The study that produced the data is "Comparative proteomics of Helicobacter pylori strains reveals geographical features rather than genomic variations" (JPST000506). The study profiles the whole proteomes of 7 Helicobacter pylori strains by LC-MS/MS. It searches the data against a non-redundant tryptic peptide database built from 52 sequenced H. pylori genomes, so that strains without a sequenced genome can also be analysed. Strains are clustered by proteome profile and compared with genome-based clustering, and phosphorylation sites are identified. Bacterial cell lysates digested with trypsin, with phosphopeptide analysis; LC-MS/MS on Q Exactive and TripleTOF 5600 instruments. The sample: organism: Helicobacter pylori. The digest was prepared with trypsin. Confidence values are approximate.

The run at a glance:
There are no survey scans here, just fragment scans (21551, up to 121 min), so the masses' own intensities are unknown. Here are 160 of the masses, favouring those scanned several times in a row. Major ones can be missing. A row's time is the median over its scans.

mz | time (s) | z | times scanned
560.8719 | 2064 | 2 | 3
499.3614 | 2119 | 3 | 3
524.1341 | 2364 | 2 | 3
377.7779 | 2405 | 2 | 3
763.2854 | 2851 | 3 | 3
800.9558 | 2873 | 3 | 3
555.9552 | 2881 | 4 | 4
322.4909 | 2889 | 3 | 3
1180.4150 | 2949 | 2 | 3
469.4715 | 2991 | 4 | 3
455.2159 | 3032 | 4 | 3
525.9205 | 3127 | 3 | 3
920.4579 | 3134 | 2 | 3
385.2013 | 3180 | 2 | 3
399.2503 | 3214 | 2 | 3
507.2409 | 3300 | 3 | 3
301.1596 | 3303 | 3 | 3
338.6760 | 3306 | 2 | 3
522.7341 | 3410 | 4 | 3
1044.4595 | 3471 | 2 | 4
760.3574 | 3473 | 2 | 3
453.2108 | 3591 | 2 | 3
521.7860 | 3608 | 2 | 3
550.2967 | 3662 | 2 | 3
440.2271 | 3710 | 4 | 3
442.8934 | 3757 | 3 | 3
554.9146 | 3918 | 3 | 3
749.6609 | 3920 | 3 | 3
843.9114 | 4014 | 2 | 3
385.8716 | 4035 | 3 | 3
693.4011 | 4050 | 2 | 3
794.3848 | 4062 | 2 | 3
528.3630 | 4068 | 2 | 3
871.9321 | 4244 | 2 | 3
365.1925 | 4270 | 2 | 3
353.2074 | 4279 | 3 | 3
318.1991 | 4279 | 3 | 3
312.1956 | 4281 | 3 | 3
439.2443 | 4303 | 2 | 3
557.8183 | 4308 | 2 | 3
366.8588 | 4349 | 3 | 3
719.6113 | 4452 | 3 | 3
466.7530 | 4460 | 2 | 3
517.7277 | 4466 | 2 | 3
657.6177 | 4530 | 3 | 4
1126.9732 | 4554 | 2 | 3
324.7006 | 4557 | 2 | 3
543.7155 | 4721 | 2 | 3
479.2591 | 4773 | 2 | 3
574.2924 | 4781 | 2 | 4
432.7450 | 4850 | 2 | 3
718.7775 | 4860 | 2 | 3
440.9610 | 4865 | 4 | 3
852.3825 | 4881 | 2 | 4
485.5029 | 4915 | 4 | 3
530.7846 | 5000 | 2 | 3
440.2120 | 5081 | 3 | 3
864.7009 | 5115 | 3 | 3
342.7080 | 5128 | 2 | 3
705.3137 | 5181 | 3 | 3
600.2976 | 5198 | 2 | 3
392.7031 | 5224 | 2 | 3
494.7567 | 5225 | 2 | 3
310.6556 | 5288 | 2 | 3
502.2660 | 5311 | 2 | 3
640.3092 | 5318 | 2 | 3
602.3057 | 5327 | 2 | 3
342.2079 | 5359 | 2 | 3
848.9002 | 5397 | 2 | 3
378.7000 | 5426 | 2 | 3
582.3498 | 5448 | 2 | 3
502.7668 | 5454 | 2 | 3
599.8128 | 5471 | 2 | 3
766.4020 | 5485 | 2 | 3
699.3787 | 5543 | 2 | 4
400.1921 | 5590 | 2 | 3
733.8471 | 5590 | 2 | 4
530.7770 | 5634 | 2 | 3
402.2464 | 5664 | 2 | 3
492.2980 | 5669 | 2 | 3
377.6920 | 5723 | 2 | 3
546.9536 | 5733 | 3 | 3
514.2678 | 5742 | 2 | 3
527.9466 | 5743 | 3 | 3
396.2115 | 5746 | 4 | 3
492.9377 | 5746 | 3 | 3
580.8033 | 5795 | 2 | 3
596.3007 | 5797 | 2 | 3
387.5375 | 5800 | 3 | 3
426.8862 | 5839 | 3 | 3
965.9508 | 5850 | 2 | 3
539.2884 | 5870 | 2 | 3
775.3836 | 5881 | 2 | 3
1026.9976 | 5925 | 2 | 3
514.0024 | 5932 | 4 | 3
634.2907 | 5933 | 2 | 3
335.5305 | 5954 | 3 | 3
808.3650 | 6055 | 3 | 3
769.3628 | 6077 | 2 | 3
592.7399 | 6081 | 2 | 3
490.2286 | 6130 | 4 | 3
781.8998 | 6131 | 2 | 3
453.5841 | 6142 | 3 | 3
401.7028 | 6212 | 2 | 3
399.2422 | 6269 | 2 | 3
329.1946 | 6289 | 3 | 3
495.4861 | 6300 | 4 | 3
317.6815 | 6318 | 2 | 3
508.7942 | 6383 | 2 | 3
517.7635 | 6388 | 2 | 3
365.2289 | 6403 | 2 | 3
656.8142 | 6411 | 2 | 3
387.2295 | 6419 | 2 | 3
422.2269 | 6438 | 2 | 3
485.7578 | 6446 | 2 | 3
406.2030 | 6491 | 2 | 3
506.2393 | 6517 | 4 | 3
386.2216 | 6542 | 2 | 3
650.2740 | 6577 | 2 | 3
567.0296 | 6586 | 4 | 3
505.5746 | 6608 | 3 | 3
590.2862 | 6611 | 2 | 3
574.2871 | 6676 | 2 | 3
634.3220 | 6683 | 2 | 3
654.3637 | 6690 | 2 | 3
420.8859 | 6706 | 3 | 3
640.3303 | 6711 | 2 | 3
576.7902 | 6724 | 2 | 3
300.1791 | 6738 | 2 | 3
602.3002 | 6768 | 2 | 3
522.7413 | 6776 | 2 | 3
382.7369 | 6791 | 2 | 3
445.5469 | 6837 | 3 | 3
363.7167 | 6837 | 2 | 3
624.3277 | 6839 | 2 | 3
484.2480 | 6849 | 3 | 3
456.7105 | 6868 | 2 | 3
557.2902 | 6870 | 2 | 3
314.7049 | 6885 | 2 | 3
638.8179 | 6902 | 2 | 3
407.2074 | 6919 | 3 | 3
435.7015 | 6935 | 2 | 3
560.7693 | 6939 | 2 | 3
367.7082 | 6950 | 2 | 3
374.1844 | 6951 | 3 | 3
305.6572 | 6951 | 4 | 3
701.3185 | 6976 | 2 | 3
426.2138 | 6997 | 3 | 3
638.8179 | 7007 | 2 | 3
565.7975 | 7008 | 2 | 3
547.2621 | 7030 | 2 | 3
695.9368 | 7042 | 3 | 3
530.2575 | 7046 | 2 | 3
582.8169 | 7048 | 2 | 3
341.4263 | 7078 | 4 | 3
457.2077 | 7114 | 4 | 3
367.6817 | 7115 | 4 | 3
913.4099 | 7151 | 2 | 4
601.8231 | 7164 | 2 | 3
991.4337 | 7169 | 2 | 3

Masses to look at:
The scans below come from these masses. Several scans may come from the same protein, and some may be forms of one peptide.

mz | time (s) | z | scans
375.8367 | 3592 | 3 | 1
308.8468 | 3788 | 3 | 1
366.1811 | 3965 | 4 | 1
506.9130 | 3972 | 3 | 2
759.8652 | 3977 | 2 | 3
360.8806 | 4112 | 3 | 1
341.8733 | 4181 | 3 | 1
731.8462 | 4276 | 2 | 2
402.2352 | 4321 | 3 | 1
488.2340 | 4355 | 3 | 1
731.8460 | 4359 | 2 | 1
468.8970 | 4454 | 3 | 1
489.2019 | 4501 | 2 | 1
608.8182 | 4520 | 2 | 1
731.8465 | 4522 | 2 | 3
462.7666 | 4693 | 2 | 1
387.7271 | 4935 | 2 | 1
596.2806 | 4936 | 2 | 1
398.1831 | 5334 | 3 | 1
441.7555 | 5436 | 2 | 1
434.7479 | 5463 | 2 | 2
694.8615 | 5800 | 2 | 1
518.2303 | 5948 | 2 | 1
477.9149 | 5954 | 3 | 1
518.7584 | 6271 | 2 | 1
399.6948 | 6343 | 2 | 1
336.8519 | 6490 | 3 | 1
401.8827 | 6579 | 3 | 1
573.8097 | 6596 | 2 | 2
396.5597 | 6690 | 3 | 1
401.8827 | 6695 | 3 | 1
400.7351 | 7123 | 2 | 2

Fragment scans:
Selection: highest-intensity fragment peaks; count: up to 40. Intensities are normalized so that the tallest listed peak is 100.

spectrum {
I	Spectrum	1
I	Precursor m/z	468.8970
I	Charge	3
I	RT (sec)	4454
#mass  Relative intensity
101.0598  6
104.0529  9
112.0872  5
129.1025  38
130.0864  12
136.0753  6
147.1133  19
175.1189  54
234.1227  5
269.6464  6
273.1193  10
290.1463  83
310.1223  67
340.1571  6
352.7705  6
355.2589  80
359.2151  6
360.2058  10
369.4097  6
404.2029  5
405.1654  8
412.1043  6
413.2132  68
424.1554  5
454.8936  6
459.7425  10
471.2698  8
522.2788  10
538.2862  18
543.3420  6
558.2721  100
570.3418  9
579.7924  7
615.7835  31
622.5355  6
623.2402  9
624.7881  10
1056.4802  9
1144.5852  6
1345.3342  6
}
Peak annotations:
104.05 imm M
112.09 imm R-NH3
175.12 y1+
269.65 b4-NH3++
273.12 y2-NH3+
290.15 y2+
405.17 y3+
413.21 int GQIN
538.29 b4-NH3+
558.27 b9++
615.78 b10++
623.24 y5+
Possible peptides:
- [Carbamidomethyl]-RRGQINSMDDR (confidence 30%)
- another sequence or form (confidence 70%)

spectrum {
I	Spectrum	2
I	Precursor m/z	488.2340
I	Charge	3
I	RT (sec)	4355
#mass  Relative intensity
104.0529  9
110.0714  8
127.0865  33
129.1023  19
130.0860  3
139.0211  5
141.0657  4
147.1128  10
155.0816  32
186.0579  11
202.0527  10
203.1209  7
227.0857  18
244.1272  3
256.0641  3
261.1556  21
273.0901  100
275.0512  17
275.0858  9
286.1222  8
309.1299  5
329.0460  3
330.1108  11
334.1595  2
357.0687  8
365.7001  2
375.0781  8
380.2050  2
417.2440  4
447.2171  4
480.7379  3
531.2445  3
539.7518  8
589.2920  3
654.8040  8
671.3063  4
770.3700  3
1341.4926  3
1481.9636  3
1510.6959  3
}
Peak annotations:
104.05 imm M
110.07 imm H
127.09 a2+
129.10 y1-H2O+
130.09 y1-NH3+
147.11 y1+
155.08 b2+
244.13 y2-NH3+
261.16 y2+
286.12 b3+
309.13 int GNH
447.22 y4+
531.24 y10-NH3++
539.75 y10++
589.29 y11++
654.80 y12++
671.31 y6+
770.37 y7+
Possible peptides:
- GPMVGNHVSHAN[Deamidated]NK (confidence 95%)

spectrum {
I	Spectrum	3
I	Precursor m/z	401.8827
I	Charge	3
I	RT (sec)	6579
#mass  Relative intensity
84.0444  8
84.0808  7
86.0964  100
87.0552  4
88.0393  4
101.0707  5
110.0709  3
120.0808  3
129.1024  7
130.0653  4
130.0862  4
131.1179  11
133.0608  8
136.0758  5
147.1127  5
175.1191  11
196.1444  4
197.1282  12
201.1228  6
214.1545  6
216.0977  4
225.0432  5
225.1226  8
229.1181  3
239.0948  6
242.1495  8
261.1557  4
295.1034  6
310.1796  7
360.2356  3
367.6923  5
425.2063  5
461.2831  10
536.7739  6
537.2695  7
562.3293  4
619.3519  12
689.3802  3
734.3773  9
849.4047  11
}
Peak annotations:
84.04 imm Q-NH3
86.10 imm L/I
88.04 imm D
101.07 imm Q
175.12 y1+
201.12 int LD-CO
214.15 a2+
225.12 b2-NH3+
229.12 int LD
242.15 b2+
310.18 y5++
360.24 y2+
367.69 y6++
425.21 y7++
461.28 y3+
536.77 y9-H2O++
537.27 y9-NH3++
562.33 y4+
619.35 y5+
734.38 y6+
849.40 y7+
Possible peptides:
- IQLDDGTTK[Carbamidomethyl]R (confidence 90%)

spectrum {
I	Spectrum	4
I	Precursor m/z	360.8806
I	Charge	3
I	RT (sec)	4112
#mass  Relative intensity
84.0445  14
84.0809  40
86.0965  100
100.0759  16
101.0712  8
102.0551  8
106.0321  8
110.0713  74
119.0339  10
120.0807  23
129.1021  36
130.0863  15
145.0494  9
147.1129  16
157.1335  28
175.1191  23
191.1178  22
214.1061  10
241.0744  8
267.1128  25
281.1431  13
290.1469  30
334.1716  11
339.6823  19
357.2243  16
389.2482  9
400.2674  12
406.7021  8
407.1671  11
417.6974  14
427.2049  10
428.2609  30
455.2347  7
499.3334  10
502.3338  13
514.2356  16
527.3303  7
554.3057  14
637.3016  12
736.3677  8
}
Peak annotations:
84.08 imm K-NH3
86.10 imm L/I
110.07 imm H
129.10 y1-H2O+
130.09 y1-NH3+
147.11 y1+
357.22 b3+
400.27 a4+
428.26 b4+
455.23 y3+
499.33 a5+
527.33 b5+
554.31 y4+
Possible peptides:
- RSLAVVNH[Carbamidomethyl]K (confidence 75%)
- another sequence or form (confidence 25%)

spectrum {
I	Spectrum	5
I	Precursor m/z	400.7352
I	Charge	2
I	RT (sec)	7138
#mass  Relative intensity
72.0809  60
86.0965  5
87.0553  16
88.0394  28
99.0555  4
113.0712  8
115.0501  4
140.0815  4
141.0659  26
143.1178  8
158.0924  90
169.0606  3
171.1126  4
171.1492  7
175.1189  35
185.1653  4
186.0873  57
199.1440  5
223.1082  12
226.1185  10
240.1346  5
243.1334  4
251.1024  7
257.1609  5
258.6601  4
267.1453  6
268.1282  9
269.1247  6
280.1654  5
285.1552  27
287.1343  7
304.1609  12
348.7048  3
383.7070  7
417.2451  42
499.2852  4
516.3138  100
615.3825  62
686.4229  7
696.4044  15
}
Peak annotations:
72.08 imm V
86.10 imm L/I
87.06 a1+
143.12 int AV-CO
158.09 a2+
169.06 b2-NH3+
171.11 int AV
171.15 int VV-CO
175.12 y1+
186.09 b2+
199.14 int VV
243.13 int LE
257.16 a3+
258.66 y4++
267.15 b3-H2O+
268.13 b3-NH3+
285.16 b3+
287.13 y2-NH3+
304.16 y2+
417.25 y3+
499.29 y4-NH3+
516.31 y4+
615.38 y5+
686.42 y6+
Possible peptides:
- NAVVLER (confidence 99%)

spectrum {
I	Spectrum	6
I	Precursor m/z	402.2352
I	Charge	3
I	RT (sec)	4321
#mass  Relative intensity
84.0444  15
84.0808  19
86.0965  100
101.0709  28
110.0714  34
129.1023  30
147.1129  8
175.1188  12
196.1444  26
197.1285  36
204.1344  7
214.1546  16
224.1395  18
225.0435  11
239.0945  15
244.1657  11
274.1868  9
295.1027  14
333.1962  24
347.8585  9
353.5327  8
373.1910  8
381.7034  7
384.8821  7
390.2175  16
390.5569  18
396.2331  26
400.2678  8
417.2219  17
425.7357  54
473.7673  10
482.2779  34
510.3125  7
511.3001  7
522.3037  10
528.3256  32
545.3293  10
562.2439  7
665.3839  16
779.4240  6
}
Peak annotations:
84.04 imm Q-NH3
84.08 imm K-NH3
86.10 imm L/I
101.07 a1+
110.07 imm H
129.10 y1-H2O+
147.11 y1+
214.15 a2+
224.14 b2-H2O+
244.17 y2+
333.20 y5++
381.70 y6-NH3++
390.22 y6++
396.23 precursor-H2O+++
400.27 y3+
417.22 y7-NH3++
425.74 y7++
473.77 y8-NH3++
482.28 y8++
510.31 y4-H2O+
511.30 y4-NH3+
522.30 b5-H2O+
528.33 y4+
665.38 y5+
779.42 y6+
Possible peptides:
- QLIANHQRPK (confidence 99%)

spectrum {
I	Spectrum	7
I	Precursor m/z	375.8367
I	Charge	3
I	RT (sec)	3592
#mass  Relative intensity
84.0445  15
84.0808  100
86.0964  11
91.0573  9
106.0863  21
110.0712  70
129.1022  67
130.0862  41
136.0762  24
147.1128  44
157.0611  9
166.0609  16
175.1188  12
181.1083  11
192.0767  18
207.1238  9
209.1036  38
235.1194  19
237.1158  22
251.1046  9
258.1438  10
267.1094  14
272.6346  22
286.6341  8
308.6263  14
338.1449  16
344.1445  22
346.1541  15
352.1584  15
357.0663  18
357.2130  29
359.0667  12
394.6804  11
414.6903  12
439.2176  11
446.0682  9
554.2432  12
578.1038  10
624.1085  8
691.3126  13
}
Peak annotations:
84.04 imm E-H2O
84.08 imm K-NH3
110.07 imm H
129.10 y1-H2O+
130.09 y1-NH3+
136.08 imm Y
147.11 y1+
181.11 a2+
207.12 int PH-CO
209.10 b2+
235.12 int PH
258.14 y2-H2O+
267.11 int HE
286.63 b5++
338.14 b3+
344.14 b6++
346.15 y5++
352.16 y8+++
394.68 y6++
439.22 y3+
554.24 y4+
691.31 y5+
Possible peptides:
- AHEPHDYEK (confidence 99%)

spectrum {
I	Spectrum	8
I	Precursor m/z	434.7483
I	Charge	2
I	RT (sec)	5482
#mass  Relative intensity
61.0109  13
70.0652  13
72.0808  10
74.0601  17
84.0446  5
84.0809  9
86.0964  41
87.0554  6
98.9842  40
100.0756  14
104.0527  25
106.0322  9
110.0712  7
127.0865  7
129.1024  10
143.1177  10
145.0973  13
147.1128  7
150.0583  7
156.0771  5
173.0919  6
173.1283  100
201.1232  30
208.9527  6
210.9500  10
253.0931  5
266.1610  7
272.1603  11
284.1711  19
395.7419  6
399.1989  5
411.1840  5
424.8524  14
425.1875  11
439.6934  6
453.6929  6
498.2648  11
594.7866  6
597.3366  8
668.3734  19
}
Peak annotations:
72.08 imm V
84.08 imm K-NH3
86.10 imm L/I
110.07 imm H
129.10 y1-H2O+
147.11 y1+
173.13 a2+
201.12 b2+
253.09 int N[Deamidated]H
266.16 y2-H2O+
272.16 b3+
284.17 y2+
399.20 y3+
498.26 y4+
597.34 y5+
668.37 y6+
Possible peptides:
- SLAVVN[Deamidated]HK (confidence 99%)

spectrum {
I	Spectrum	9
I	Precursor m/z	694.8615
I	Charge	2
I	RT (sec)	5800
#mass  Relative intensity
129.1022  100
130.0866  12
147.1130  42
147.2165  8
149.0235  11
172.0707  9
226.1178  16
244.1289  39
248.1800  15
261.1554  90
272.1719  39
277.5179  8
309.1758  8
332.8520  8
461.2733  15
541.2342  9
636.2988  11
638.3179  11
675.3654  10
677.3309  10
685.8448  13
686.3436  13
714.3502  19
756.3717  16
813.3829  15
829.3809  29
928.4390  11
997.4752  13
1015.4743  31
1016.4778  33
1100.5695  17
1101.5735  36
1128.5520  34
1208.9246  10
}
Peak annotations:
129.10 y1-H2O+
130.09 y1-NH3+
147.11 y1+
244.13 y2-NH3+
261.16 y2+
461.27 y4+
638.32 y11++
675.37 y6+
685.84 precursor-H2O++
686.34 precursor-NH3++
714.35 b6+
829.38 b7+
928.44 b8+
997.48 b9-H2O+
1015.47 b9+
1016.48 b9+ isotope
1100.57 a10+
1128.55 b10+
Possible peptides:
- ITNNRN[Deamidated]DVSINK (confidence 90%)
- ITNN[Deamidated]RNDVSINK (confidence 5%)
Same sequence; the site is what is uncertain.

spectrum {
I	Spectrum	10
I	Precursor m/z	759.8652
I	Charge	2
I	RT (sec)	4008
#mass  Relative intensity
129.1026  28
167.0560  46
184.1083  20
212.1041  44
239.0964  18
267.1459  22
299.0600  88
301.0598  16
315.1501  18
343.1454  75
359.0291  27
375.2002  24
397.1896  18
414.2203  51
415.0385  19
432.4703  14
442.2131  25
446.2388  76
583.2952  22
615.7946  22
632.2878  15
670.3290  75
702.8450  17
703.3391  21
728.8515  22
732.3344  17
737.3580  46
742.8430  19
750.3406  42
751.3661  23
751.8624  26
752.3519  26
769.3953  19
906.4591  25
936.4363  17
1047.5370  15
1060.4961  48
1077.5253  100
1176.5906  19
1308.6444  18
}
Peak annotations:
129.10 y1-H2O+
184.11 a2+
212.10 b2+
315.15 a3+
343.15 b3+
375.20 y3+
414.22 a4+
442.21 b4+
446.24 y4+
583.30 y5+
670.33 y6+
702.85 y13++
732.33 b7-H2O+
750.34 b7+
769.40 y7+
906.46 y8+
936.44 b9+
1060.50 y10-NH3+
1077.53 y10+
1176.59 y11+
Possible peptides:
- [Carbamidomethyl]-GPMVGNHVSHANNK (confidence 85%)
- another sequence or form (confidence 15%)

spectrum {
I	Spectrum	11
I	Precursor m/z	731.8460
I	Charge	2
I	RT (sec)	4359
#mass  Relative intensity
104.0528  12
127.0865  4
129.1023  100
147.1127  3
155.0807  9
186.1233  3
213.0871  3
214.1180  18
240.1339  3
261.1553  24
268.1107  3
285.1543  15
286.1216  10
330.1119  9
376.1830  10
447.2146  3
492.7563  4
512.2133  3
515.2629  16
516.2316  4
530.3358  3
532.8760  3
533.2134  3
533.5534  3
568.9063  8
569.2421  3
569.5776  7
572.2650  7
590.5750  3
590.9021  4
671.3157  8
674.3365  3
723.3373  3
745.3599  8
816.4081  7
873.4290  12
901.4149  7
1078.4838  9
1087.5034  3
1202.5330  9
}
The same neutral mass as scan 2, in a different charge state and at about the same time. Shared peaks include scan 2's b2+, b3+, y1+, y2+, y4+ and y6+.
Peak annotations:
104.05 imm M
127.09 a2+
129.10 y1-H2O+
147.11 y1+
155.08 b2+
261.16 y2+
268.11 b3-H2O+
286.12 b3+
376.18 y3+
447.21 y4+
671.32 y6+
723.34 precursor-NH3++
1078.48 y10+
1087.50 b11+
1202.53 b12+
Possible peptides:
- GPMVGNHVSHAN[Deamidated]NK (confidence 99%)

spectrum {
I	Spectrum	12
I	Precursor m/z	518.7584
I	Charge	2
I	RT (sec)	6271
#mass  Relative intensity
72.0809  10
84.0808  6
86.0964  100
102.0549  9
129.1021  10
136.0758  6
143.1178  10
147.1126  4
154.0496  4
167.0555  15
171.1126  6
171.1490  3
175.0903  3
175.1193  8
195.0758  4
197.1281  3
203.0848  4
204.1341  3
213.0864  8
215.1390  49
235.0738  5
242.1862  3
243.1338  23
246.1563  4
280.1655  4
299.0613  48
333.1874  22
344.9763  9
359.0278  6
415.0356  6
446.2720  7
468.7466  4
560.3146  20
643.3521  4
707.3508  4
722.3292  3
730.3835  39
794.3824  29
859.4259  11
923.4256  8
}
Peak annotations:
86.10 imm L/I
102.05 imm E
175.12 y1+
215.14 a2+
235.07 int SM[Oxidation]
243.13 b2+
246.16 y2+
333.19 y3+
446.27 y4+
560.31 y5+
643.35 y6-CH4SO+
707.35 y6+
730.38 y7-CH4SO+
794.38 y7+
859.43 y8-CH4SO+
923.43 y8+
Possible peptides:
- IESM[Oxidation]NLSAR (confidence 99%)

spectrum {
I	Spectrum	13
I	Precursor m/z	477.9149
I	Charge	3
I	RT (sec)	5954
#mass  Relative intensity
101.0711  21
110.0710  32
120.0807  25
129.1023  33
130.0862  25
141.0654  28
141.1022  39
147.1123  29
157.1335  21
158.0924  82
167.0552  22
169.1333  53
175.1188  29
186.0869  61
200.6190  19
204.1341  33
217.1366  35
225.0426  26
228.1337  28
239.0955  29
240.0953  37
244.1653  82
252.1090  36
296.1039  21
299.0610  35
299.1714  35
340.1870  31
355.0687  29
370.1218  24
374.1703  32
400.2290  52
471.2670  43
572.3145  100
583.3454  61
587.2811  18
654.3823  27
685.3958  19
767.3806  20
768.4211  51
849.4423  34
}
Peak annotations:
101.07 imm Q
110.07 imm H
158.09 y1-NH3+
175.12 y1+
200.62 y3++
217.14 a2+
374.17 b6++
400.23 y3+
471.27 y4+
572.31 y5+
685.40 y6+
Possible peptides:
- LMHNHNITAPQR (confidence 90%)

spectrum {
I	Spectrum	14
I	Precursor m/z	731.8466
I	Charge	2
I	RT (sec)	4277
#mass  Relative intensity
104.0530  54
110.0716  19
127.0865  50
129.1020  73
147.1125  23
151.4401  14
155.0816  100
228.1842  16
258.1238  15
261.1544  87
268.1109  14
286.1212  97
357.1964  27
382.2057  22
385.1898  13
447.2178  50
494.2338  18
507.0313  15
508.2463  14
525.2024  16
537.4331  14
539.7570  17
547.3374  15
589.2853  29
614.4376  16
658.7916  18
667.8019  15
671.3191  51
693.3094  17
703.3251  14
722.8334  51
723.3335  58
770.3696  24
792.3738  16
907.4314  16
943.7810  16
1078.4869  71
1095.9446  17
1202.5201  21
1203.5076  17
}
The same precursor as scan 11. Recurring here: scan 11's b2+, b3+, b12+, y1+, y2+, y4+, y6+ and y10+.
Peak annotations:
104.05 imm M
110.07 imm H
127.09 a2+
129.10 y1-H2O+
147.11 y1+
155.08 b2+
258.12 a3+
261.15 y2+
268.11 b3-H2O+
286.12 b3+
357.20 a4+
385.19 b4+
447.22 y4+
539.76 y10++
589.29 y11++
658.79 b13++
671.32 y6+
693.31 b7+
703.33 y13++
722.83 precursor-H2O++
723.33 precursor-NH3++
770.37 y7+
792.37 b8+
907.43 y8+
1078.49 y10+
1202.52 b12+
Possible peptides:
- GPMVGNHVSHAN[Deamidated]NK (confidence 95%)

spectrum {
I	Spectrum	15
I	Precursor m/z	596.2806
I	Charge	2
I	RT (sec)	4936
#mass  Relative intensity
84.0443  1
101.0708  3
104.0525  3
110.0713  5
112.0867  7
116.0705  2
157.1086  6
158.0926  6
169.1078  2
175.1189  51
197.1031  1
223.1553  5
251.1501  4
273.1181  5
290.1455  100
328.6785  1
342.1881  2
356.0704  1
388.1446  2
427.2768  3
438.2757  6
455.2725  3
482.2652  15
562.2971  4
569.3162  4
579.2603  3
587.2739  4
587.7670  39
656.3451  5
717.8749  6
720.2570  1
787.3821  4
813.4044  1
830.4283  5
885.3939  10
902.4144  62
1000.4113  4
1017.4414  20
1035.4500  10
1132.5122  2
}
Peak annotations:
84.04 imm Q-NH3
101.07 imm Q
104.05 imm M
112.09 imm R-NH3
157.11 y1-H2O+
158.09 y1-NH3+
175.12 y1+
197.10 b2-NH3+
273.12 y2-NH3+
290.15 y2+
328.68 b6++
342.19 b3+
388.14 y3-NH3+
427.28 a4+
455.27 b4+
569.32 b5+
587.27 precursor-H2O++
587.77 precursor-NH3++
656.35 b6+
720.26 y6-NH3+
787.38 b7+
885.39 b8-NH3+
902.41 b8+
1000.41 b9-NH3+
1017.44 b9+
1035.45 y9+
Possible peptides:
- RGQINSMDDR (confidence 99%)

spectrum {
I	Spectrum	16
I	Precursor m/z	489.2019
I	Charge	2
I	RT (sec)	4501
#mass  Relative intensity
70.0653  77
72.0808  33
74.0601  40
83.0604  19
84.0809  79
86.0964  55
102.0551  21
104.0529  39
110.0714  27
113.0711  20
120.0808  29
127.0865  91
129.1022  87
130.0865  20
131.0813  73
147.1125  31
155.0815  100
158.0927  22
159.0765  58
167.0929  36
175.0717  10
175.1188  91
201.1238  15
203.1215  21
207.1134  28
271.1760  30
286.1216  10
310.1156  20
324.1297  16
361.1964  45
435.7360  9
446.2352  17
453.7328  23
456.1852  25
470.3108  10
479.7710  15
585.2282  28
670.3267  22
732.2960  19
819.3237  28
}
Peak annotations:
102.06 imm E
110.07 imm H
120.08 imm F
131.08 a2+
159.08 b2+
456.19 y3+
585.23 y4+
732.30 y5+
819.32 y6+
Possible peptides:
- ASSFEH[Carbamidomethyl]NE (confidence 50%)
- ASSFEHNE[Carbamidomethyl] (confidence 20%)
- another sequence or form (confidence 30%)
Same sequence; the site is what is uncertain.

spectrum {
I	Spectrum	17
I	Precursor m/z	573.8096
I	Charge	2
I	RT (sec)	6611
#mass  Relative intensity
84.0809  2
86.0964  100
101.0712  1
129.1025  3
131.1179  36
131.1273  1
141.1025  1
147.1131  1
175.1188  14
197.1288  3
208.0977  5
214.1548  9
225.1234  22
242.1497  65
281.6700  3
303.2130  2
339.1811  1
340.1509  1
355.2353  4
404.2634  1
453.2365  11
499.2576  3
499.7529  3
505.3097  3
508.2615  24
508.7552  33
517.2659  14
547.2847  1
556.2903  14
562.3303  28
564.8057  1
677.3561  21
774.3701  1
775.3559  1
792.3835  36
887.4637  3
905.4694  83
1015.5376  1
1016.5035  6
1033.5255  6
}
Relative to scan 3, this peptide measures about 57.02 Da lighter. The peaks in common include scan 3's b2+ and y1+. Moved by the same mass, divided by the ion's charge: that scan's y2+ to 303.21, y3+ to 404.26, y4+ to 505.31, y5+ to 562.33, y5++ to 281.67.
Peak annotations:
84.08 imm K-NH3
86.10 imm L/I
101.07 imm Q
175.12 y1+
214.15 a2+
225.12 b2-NH3+
242.15 b2+
281.67 y5++
303.21 y2+
339.18 y6++
355.24 b3+
404.26 y3+
453.24 y8++
505.31 y4+
508.26 y9-H2O++
508.76 y9-NH3++
517.27 y9++
562.33 y5+
564.81 precursor-H2O++
677.36 y6+
774.37 y7-H2O+
775.36 y7-NH3+
792.38 y7+
887.46 y8-H2O+
905.47 y8+
1016.50 y9-NH3+
1033.53 y9+
Possible peptides:
- IQLDDGTTKR (confidence 99%)

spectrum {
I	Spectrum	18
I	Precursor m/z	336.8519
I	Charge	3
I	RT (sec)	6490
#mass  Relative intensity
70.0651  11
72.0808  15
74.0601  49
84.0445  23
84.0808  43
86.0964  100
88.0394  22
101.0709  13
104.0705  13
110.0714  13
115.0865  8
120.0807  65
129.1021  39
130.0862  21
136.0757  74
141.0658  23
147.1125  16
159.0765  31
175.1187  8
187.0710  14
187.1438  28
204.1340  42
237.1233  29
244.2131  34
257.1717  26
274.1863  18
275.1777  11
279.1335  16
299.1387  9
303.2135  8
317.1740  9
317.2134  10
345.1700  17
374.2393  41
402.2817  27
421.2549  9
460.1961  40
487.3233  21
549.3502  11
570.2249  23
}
Peak annotations:
72.08 imm V
74.06 y1++
84.08 imm K-NH3
88.04 imm D
120.08 imm F
129.10 y1-H2O+
130.09 y1-NH3+
147.11 y1+
275.18 y4++
303.21 y2+
317.17 a3+
345.17 b3+
402.28 y3+
460.20 b4+
549.35 y4+
Possible peptides:
- RGMDFVRK (confidence 99%)

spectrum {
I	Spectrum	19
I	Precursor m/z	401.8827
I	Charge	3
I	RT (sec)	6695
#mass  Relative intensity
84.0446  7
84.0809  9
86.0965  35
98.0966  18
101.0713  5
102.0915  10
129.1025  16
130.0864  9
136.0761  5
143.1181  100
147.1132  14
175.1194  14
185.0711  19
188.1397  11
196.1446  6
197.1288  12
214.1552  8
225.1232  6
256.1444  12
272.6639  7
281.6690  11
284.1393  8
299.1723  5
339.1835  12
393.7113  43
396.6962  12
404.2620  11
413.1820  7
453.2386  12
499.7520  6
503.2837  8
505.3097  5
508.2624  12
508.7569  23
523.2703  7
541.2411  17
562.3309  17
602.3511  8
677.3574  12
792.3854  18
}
Against scan 17, this peptide measures about 57.02 Da heavier. Recurring here: that scan's y3+, y4+, y5+, y5++, y6+, y6++, y7+ and y8++. Moved by the same mass: scan 17's b2+ to 299.17.
Peak annotations:
84.04 imm Q-NH3
84.08 imm K-NH3
86.10 imm L/I
101.07 imm Q
143.12 a1+
175.12 y1+
272.66 y5-H2O++
281.67 y5++
299.17 b2+
339.18 y6++
396.70 y7++
404.26 y3+
453.24 y8++
505.31 y4+
508.26 y9-H2O++
508.76 y9-NH3++
562.33 y5+
677.36 y6+
792.39 y7+
Possible peptides:
- [Carbamidomethyl]-IQLDDGTTKR (confidence 75%)
- another sequence or form (confidence 25%)

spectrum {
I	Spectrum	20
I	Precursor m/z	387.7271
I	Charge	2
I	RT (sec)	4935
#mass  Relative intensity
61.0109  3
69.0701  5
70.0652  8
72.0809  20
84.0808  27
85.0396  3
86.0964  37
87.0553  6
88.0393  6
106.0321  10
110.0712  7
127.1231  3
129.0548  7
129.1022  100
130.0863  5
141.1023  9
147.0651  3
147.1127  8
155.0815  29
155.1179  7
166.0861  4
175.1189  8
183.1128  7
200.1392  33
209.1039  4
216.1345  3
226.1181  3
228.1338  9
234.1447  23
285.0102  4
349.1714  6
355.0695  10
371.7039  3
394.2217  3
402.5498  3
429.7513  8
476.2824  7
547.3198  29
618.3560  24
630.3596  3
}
Peak annotations:
72.08 imm V
86.10 imm L/I
129.10 a1+
175.12 y1+
200.14 a2+
228.13 b2+
476.28 y4+
547.32 y5+
618.36 y6+
Possible peptides:
- [Carbamidomethyl]-VAASTLR (confidence 85%)
- another sequence or form (confidence 15%)

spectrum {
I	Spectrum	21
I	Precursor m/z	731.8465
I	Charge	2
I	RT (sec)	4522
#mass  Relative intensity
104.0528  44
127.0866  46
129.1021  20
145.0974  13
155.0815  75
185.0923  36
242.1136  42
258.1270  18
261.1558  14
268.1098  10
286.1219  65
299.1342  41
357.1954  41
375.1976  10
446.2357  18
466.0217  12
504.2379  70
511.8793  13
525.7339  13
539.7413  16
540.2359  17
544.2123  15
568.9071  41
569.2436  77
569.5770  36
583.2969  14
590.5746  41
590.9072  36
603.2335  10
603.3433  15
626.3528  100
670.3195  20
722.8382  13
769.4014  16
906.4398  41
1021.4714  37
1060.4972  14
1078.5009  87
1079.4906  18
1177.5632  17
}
Same precursor as scan 14, but 4 min later. A modification may sit on another residue here, which would move the fragments between the two sites. Shared peaks include that scan's b2+, b3+, y2+ and y10+.
Peak annotations:
104.05 imm M
127.09 a2+
129.10 y1-H2O+
155.08 b2+
258.13 a3+
261.16 y2+
268.11 b3-H2O+
286.12 b3+
375.20 y3+
446.24 y4+
583.30 y5+
670.32 y6+
722.84 precursor-H2O++
769.40 y7+
906.44 y8+
1021.47 y9+
1060.50 y10-H2O+
1078.50 y10+
1177.56 y11+
Possible peptides:
- GPMVGN[Deamidated]HVSHANNK (confidence 98%)

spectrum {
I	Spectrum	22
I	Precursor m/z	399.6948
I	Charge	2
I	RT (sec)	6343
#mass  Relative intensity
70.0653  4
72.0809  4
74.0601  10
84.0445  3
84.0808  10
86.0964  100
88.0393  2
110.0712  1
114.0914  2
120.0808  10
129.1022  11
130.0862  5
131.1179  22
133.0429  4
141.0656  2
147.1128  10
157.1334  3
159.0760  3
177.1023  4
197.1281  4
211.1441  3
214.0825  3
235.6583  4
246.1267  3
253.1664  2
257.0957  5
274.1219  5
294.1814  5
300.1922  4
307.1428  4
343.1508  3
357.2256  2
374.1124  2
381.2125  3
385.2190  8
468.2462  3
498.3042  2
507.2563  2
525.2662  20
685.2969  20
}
Peak annotations:
84.08 imm K-NH3
86.10 imm L/I
120.08 imm F
129.10 y1-H2O+
130.09 y1-NH3+
133.04 imm C(cam)
147.11 y1+
246.13 a2+
274.12 b2+
294.18 y2+
343.15 y6++
381.21 y3+
468.25 y4+
507.26 y5-H2O+
525.27 y5+
685.30 y6+
Possible peptides:
- LC[Carbamidomethyl]GSSFK (confidence 99%)

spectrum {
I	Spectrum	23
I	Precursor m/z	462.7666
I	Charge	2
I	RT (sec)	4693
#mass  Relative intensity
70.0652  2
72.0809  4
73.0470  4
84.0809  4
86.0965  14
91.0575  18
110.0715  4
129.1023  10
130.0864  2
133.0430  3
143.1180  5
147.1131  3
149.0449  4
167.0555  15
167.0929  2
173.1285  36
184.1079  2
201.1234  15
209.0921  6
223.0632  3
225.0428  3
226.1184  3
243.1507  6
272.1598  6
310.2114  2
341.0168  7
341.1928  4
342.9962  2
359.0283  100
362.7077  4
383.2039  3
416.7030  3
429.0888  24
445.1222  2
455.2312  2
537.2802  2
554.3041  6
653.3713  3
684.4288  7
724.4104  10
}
Relative to scan 8, this peptide measures about 56.04 Da heavier. Recurring here: scan 8's b2+, b3+ and y1+. Moved by the same mass: that scan's y3+ to 455.23, y4+ to 554.30, y5+ to 653.37, y6+ to 724.41.
Peak annotations:
72.08 imm V
84.08 imm K-NH3
86.10 imm L/I
110.07 imm H
129.10 y1-H2O+
130.09 y1-NH3+
147.11 y1+
173.13 a2+
201.12 b2+
272.16 b3+
341.19 y2+
362.71 y6++
455.23 y3+
537.28 y4-NH3+
554.30 y4+
653.37 y5+
724.41 y6+
Possible peptides:
- SLAVVNH[Carbamidomethyl]K (confidence 90%)

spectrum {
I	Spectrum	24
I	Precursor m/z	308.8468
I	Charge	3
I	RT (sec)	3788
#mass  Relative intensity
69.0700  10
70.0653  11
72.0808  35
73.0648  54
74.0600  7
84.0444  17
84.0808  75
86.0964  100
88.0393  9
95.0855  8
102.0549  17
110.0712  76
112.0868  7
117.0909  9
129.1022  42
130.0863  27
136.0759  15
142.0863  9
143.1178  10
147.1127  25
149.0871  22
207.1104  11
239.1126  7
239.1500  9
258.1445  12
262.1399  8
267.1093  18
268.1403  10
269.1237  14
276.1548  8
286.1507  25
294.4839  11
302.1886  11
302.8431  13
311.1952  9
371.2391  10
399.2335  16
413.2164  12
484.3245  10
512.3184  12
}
Peak annotations:
74.06 y1++
84.04 imm E-H2O
84.08 imm K-NH3
86.10 imm L/I
102.05 a1+
110.07 imm H
112.09 imm R-NH3
129.10 y1-H2O+
130.09 y1-NH3+
147.11 y1+
207.11 y3++
239.11 int HE-CO
258.14 y2-H2O+
267.11 int HE
268.14 b2-H2O+
269.12 b2-NH3+
276.15 y2+
286.15 b2+
302.84 precursor-H2O+++
371.24 a3+
399.23 b3+
413.22 y3+
484.32 a4+
512.32 b4+
Possible peptides:
- ERLIHEK (confidence 98%)

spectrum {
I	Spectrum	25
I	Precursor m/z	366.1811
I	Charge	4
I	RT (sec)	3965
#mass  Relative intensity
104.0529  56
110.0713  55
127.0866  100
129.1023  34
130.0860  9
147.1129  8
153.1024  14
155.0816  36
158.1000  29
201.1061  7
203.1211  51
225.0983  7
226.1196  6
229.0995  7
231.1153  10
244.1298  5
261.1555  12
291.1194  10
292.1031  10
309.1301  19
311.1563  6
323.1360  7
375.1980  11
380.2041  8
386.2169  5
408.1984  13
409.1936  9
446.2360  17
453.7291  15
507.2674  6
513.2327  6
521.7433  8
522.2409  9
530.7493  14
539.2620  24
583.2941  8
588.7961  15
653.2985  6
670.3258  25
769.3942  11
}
Against scan 10, the neutral mass is about 57.02 Da lighter. Recurring here: scan 10's y3+, y4+, y5+, y6+ and y7+. Shifted by that mass: scan 10's b2+ to 155.08.
Peak annotations:
104.05 imm M
110.07 imm H
127.09 a2+
129.10 y1-H2O+
130.09 y1-NH3+
147.11 y1+
155.08 b2+
201.11 int PM-CO
203.12 int MV-CO
225.10 int SH
229.10 int PM
231.12 int MV
244.13 y2-NH3+
261.16 y2+
309.13 int GNH
375.20 y3+
408.20 int VGNH
446.24 y4+
453.73 y8++
530.75 y10-NH3++
539.26 y10++
583.29 y5+
588.80 y11++
653.30 y6-NH3+
670.33 y6+
769.39 y7+
Possible peptides:
- GPMVGNHVSHANNK (confidence 99%)

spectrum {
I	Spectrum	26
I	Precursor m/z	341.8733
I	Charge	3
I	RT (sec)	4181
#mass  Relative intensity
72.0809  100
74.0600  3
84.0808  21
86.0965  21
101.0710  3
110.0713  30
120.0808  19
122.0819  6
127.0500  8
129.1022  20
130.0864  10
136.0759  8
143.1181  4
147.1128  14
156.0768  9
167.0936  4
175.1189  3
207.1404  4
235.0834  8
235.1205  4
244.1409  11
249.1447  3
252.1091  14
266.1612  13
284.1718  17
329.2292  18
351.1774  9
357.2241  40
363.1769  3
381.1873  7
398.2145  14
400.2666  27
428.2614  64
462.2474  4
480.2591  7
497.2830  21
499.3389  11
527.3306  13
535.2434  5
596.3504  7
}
Peak annotations:
72.08 imm V
74.06 y1++
84.08 imm K-NH3
86.10 imm L/I
110.07 imm H
129.10 y1-H2O+
130.09 y1-NH3+
147.11 y1+
244.14 b2+
249.14 y4++
252.11 int NH
266.16 y2-H2O+
284.17 y2+
329.23 a3+
351.18 int VNH
357.22 b3+
381.19 y3-NH3+
398.21 y3+
400.27 a4+
428.26 b4+
480.26 y4-NH3+
497.28 y4+
499.34 a5+
527.33 b5+
596.35 y5+
Possible peptides:
- RSLAVVNHK (confidence 99%)

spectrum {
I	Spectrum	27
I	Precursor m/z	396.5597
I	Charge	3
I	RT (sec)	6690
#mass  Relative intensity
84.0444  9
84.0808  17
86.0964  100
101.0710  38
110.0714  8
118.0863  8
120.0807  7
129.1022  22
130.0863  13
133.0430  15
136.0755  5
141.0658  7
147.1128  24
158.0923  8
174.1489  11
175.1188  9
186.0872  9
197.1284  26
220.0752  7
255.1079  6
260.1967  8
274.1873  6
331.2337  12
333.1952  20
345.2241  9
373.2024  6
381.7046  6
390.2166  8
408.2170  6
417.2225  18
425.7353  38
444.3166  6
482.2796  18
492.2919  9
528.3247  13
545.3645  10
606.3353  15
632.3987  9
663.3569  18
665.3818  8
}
Relative to scan 6, this peptide measures about 17.03 Da lighter. Shared peaks include that scan's y1+, y4+, y5+, y5++, y6++, y7++ and y8++.
Peak annotations:
84.04 a1+
84.08 imm K-NH3
86.10 imm L/I
101.07 imm Q
110.07 imm H
129.10 y1-H2O+
130.09 y1-NH3+
147.11 y1+
158.09 int AN-CO
186.09 int AN
197.13 a2+
333.20 y5++
381.70 y6-NH3++
390.22 y6++
417.22 y7-NH3++
425.74 y7++
482.28 y8++
528.32 y4+
665.38 y5+
Possible peptides:
- [Gln->pyro-Glu]-QLIANHQRPK (confidence 99%)

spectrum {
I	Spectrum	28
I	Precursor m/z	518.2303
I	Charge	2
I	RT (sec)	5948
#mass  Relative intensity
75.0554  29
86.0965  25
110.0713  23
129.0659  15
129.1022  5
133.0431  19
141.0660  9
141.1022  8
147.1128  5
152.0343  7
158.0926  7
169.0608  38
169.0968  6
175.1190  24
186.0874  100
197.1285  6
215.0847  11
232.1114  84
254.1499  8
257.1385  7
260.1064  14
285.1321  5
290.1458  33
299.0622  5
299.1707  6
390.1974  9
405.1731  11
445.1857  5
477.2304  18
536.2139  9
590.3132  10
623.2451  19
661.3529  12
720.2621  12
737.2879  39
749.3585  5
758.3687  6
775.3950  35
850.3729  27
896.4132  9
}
Compared with scan 15, this peptide measures about 156.10 Da lighter. Recurring here: scan 15's y1+ and y2+. Moved by the same mass: that scan's b3+ to 186.09 (b2+ here), b4+ to 299.17 (b3+ here).
Peak annotations:
86.10 imm L/I
158.09 a2+
169.06 b2-NH3+
175.12 y1+
186.09 b2+
290.15 y2+
299.17 b3+
405.17 y3+
536.21 y4+
623.25 y5+
720.26 y6-NH3+
737.29 y6+
850.37 y7+
Possible peptides:
- GQINSMDDR (confidence 99%)

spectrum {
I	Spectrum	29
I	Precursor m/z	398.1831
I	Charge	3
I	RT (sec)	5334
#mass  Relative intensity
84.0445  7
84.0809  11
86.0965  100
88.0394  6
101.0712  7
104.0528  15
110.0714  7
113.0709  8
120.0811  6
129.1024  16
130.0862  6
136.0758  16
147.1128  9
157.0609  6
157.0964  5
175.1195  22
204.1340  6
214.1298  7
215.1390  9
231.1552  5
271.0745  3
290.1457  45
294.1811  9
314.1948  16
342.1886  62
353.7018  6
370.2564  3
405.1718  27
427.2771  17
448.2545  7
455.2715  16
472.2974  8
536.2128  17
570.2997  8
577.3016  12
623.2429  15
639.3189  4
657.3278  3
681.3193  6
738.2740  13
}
Against scan 15, the neutral mass is about 0.98 Da heavier. Shared peaks include that scan's b3+, b4+, y1+ and y2+. Shifted by that mass: that scan's b5+ to 570.30, b6+ to 657.33.
Peak annotations:
84.04 imm Q-NH3
86.10 imm L/I
88.04 imm D
101.07 imm Q
104.05 imm M
175.12 y1+
214.13 b2+
290.15 y2+
314.19 a3+
342.19 b3+
405.17 y3+
427.28 a4+
455.27 b4+
536.21 y4+
570.30 b5+
623.24 y5+
639.32 b6-H2O+
657.33 b6+
738.27 y6+
Possible peptides:
- RGQIN[Deamidated]SMDDR (confidence 99%)

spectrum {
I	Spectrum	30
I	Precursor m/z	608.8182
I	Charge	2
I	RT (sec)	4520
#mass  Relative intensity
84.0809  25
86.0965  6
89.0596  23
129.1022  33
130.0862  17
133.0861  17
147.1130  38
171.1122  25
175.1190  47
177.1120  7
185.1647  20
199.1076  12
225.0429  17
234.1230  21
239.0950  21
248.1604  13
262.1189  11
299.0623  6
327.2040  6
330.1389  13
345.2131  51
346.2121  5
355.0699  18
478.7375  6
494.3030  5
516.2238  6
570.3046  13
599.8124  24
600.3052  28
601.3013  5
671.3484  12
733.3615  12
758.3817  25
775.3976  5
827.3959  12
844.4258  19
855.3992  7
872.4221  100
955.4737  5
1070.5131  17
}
Peak annotations:
84.08 imm K-NH3
86.10 imm L/I
129.10 y1-H2O+
130.09 y1-NH3+
147.11 y1+
171.11 int GL
199.11 int PT
248.16 y2+
327.20 y3-H2O+
345.21 y3+
570.30 b5+
599.81 precursor-H2O++
600.31 precursor-NH3++
671.35 b6+
758.38 b7+
844.43 a8+
855.40 b8-NH3+
872.42 b8+
Possible peptides:
- RGLNETSNPTK (confidence 99%)

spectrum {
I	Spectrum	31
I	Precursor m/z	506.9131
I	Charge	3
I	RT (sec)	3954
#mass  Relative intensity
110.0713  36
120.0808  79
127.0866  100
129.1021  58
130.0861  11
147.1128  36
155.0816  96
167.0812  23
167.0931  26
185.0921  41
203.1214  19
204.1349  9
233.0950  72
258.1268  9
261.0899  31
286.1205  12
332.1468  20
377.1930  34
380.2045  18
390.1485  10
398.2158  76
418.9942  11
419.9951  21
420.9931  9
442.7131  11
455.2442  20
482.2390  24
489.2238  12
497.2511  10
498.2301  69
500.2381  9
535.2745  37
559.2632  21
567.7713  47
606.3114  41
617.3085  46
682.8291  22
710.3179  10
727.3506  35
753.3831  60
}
Peak annotations:
110.07 imm H
127.09 a2+
129.10 y1-H2O+
130.09 y1-NH3+
147.11 y1+
155.08 b2+
258.13 a3+
286.12 b3+
482.24 y8++
559.26 y10-NH3++
567.77 y10++
617.31 y11++
682.83 y12++
710.32 y6-NH3+
727.35 y6+
Possible peptides:
- GPMVGNHVSH[Carbamidomethyl]ANNK (confidence 35%)
- another sequence or form (confidence 65%)

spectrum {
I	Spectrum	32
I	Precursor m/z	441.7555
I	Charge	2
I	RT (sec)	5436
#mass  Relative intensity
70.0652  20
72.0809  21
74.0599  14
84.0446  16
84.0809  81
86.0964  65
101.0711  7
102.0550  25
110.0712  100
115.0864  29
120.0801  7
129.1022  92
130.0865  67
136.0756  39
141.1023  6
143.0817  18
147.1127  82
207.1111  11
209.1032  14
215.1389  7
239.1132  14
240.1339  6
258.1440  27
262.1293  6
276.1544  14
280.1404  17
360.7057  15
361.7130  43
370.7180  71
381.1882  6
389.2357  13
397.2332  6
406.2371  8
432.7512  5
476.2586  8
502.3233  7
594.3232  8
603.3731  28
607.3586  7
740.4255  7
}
Peak annotations:
74.06 imm T
84.04 imm E-H2O
84.08 imm K-NH3
86.10 imm L/I
102.06 imm E
110.07 imm H
115.09 a2+
129.10 y1-H2O+
130.09 y1-NH3+
143.08 b2+
147.11 y1+
209.10 int AH
215.14 int TL
239.11 int HT
258.14 y2-H2O+
262.13 b3-H2O+
276.15 y2+
280.14 b3+
361.71 y6-H2O++
370.72 y6++
381.19 b4+
389.24 y3+
397.23 y7-H2O++
406.24 y7++
432.75 precursor-H2O++
476.26 b5-H2O+
502.32 y4+
603.37 y5+
607.36 b6+
740.43 y6+
Possible peptides:
- AAHTLLEK (confidence 99%)

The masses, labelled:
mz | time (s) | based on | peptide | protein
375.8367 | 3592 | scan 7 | AHEPHDYEK | site-specific DNA-methyltransferase (adenine-specific) (A0AAE5P0I7)
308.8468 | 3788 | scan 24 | ERLIHEK | Lipid A biosynthesis lauroyl acyltransferase (A0ABD7CBL6)
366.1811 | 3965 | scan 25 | GPMVGNHVSHANNK | rpmB
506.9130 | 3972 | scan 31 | GPMVGNHVSH[Carbamidomethyl]ANNK (only a guess) | rpmB, if the peptide is right
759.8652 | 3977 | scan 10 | [Carbamidomethyl]-GPMVGNHVSHANNK | rpmB
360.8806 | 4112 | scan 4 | RSLAVVNH[Carbamidomethyl]K (uncertain) | fumC, if the peptide is right
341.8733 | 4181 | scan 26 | RSLAVVNHK | fumC
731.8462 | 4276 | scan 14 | GPMVGNHVSHAN[Deamidated]NK | rpmB
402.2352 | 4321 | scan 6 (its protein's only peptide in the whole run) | QLIANHQRPK | Potassium channel protein (A0A1V3A3V3) (rests on one peptide)
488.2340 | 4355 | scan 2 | GPMVGNHVSHAN[Deamidated]NK | rpmB
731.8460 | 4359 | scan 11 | GPMVGNHVSHAN[Deamidated]NK | rpmB
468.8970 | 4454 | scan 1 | [Carbamidomethyl]-RRGQINSMDDR (only a guess) | fusA, if the peptide is right
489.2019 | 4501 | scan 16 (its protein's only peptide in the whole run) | ASSFEH[Carbamidomethyl]NE (uncertain) | a variant or close relative of HP_1338, if the peptide is right (rests on one peptide)
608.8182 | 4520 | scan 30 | RGLNETSNPTK | a variant or close relative of site-specific DNA-methyltransferase (adenine-specific) (A0AAE5P0I7)
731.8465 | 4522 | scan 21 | GPMVGN[Deamidated]HVSHANNK | rpmB
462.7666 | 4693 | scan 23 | SLAVVNH[Carbamidomethyl]K | fumC
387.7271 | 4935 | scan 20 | [Carbamidomethyl]-VAASTLR | rpmB
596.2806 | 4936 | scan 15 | RGQINSMDDR | fusA
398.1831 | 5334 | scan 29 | RGQIN[Deamidated]SMDDR | fusA
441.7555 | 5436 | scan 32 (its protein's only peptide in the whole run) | AAHTLLEK | waaF (rests on one peptide)
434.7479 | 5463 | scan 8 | SLAVVN[Deamidated]HK | fumC
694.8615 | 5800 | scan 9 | ITNNRN[Deamidated]DVSINK (site uncertain) | ATP-dependent nuclease subunit B (A0ABD7CC44)
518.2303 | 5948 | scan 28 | GQINSMDDR | fusA
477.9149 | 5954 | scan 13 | LMHNHNITAPQR | site-specific DNA-methyltransferase (adenine-specific) (A0AAE5P0I7)
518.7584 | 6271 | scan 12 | IESM[Oxidation]NLSAR | rpoA
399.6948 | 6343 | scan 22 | LC[Carbamidomethyl]GSSFK | fusA
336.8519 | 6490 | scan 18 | RGMDFVRK | ATP-dependent nuclease subunit B (A0ABD7CC44)
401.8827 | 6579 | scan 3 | IQLDDGTTK[Carbamidomethyl]R | rpmB
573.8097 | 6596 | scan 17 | IQLDDGTTKR | rpmB
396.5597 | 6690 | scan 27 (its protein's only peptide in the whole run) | [Gln->pyro-Glu]-QLIANHQRPK | Potassium channel protein (A0A1V3A3V3) (rests on one peptide)
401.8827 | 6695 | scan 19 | [Carbamidomethyl]-IQLDDGTTKR (uncertain) | rpmB, if the peptide is right
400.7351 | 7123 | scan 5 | NAVVLER | fusA

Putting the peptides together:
- Scans 2, 3, 10, 11, 14, 17, 20, 21 and 25: 3 peptides of Large ribosomal subunit protein bL28 (rpmB, A0A086RV70). These scans cover residues 11-24, 38-47 and 50-56 of its 62 residues. Scans 19 and 31 may belong here too.
- Scans 5, 15, 22, 28 and 29: 4 peptides of Elongation factor G (fusA, P56002). These scans cover residues 258-264, 394-400 and 627-636 of its 692 residues. Scan 1 may belong here too.
- Scans 7, 13 and 30: 3 peptides of site-specific DNA-methyltransferase (adenine-specific) (BB406_00170, A0AAE5P0I7) or of its close relatives.
- Scans 8, 23 and 26: 2 peptides of Fumarate hydratase class II (fumC, O25883). These scans cover residues 52-60 of its 463 residues. Scan 4 may belong here too.
- Scans 9 and 18: 2 peptides of ATP-dependent nuclease subunit B (HGK51_01415, A0ABD7CC44). These scans cover residues 90-101 and 365-372 of its 430 residues.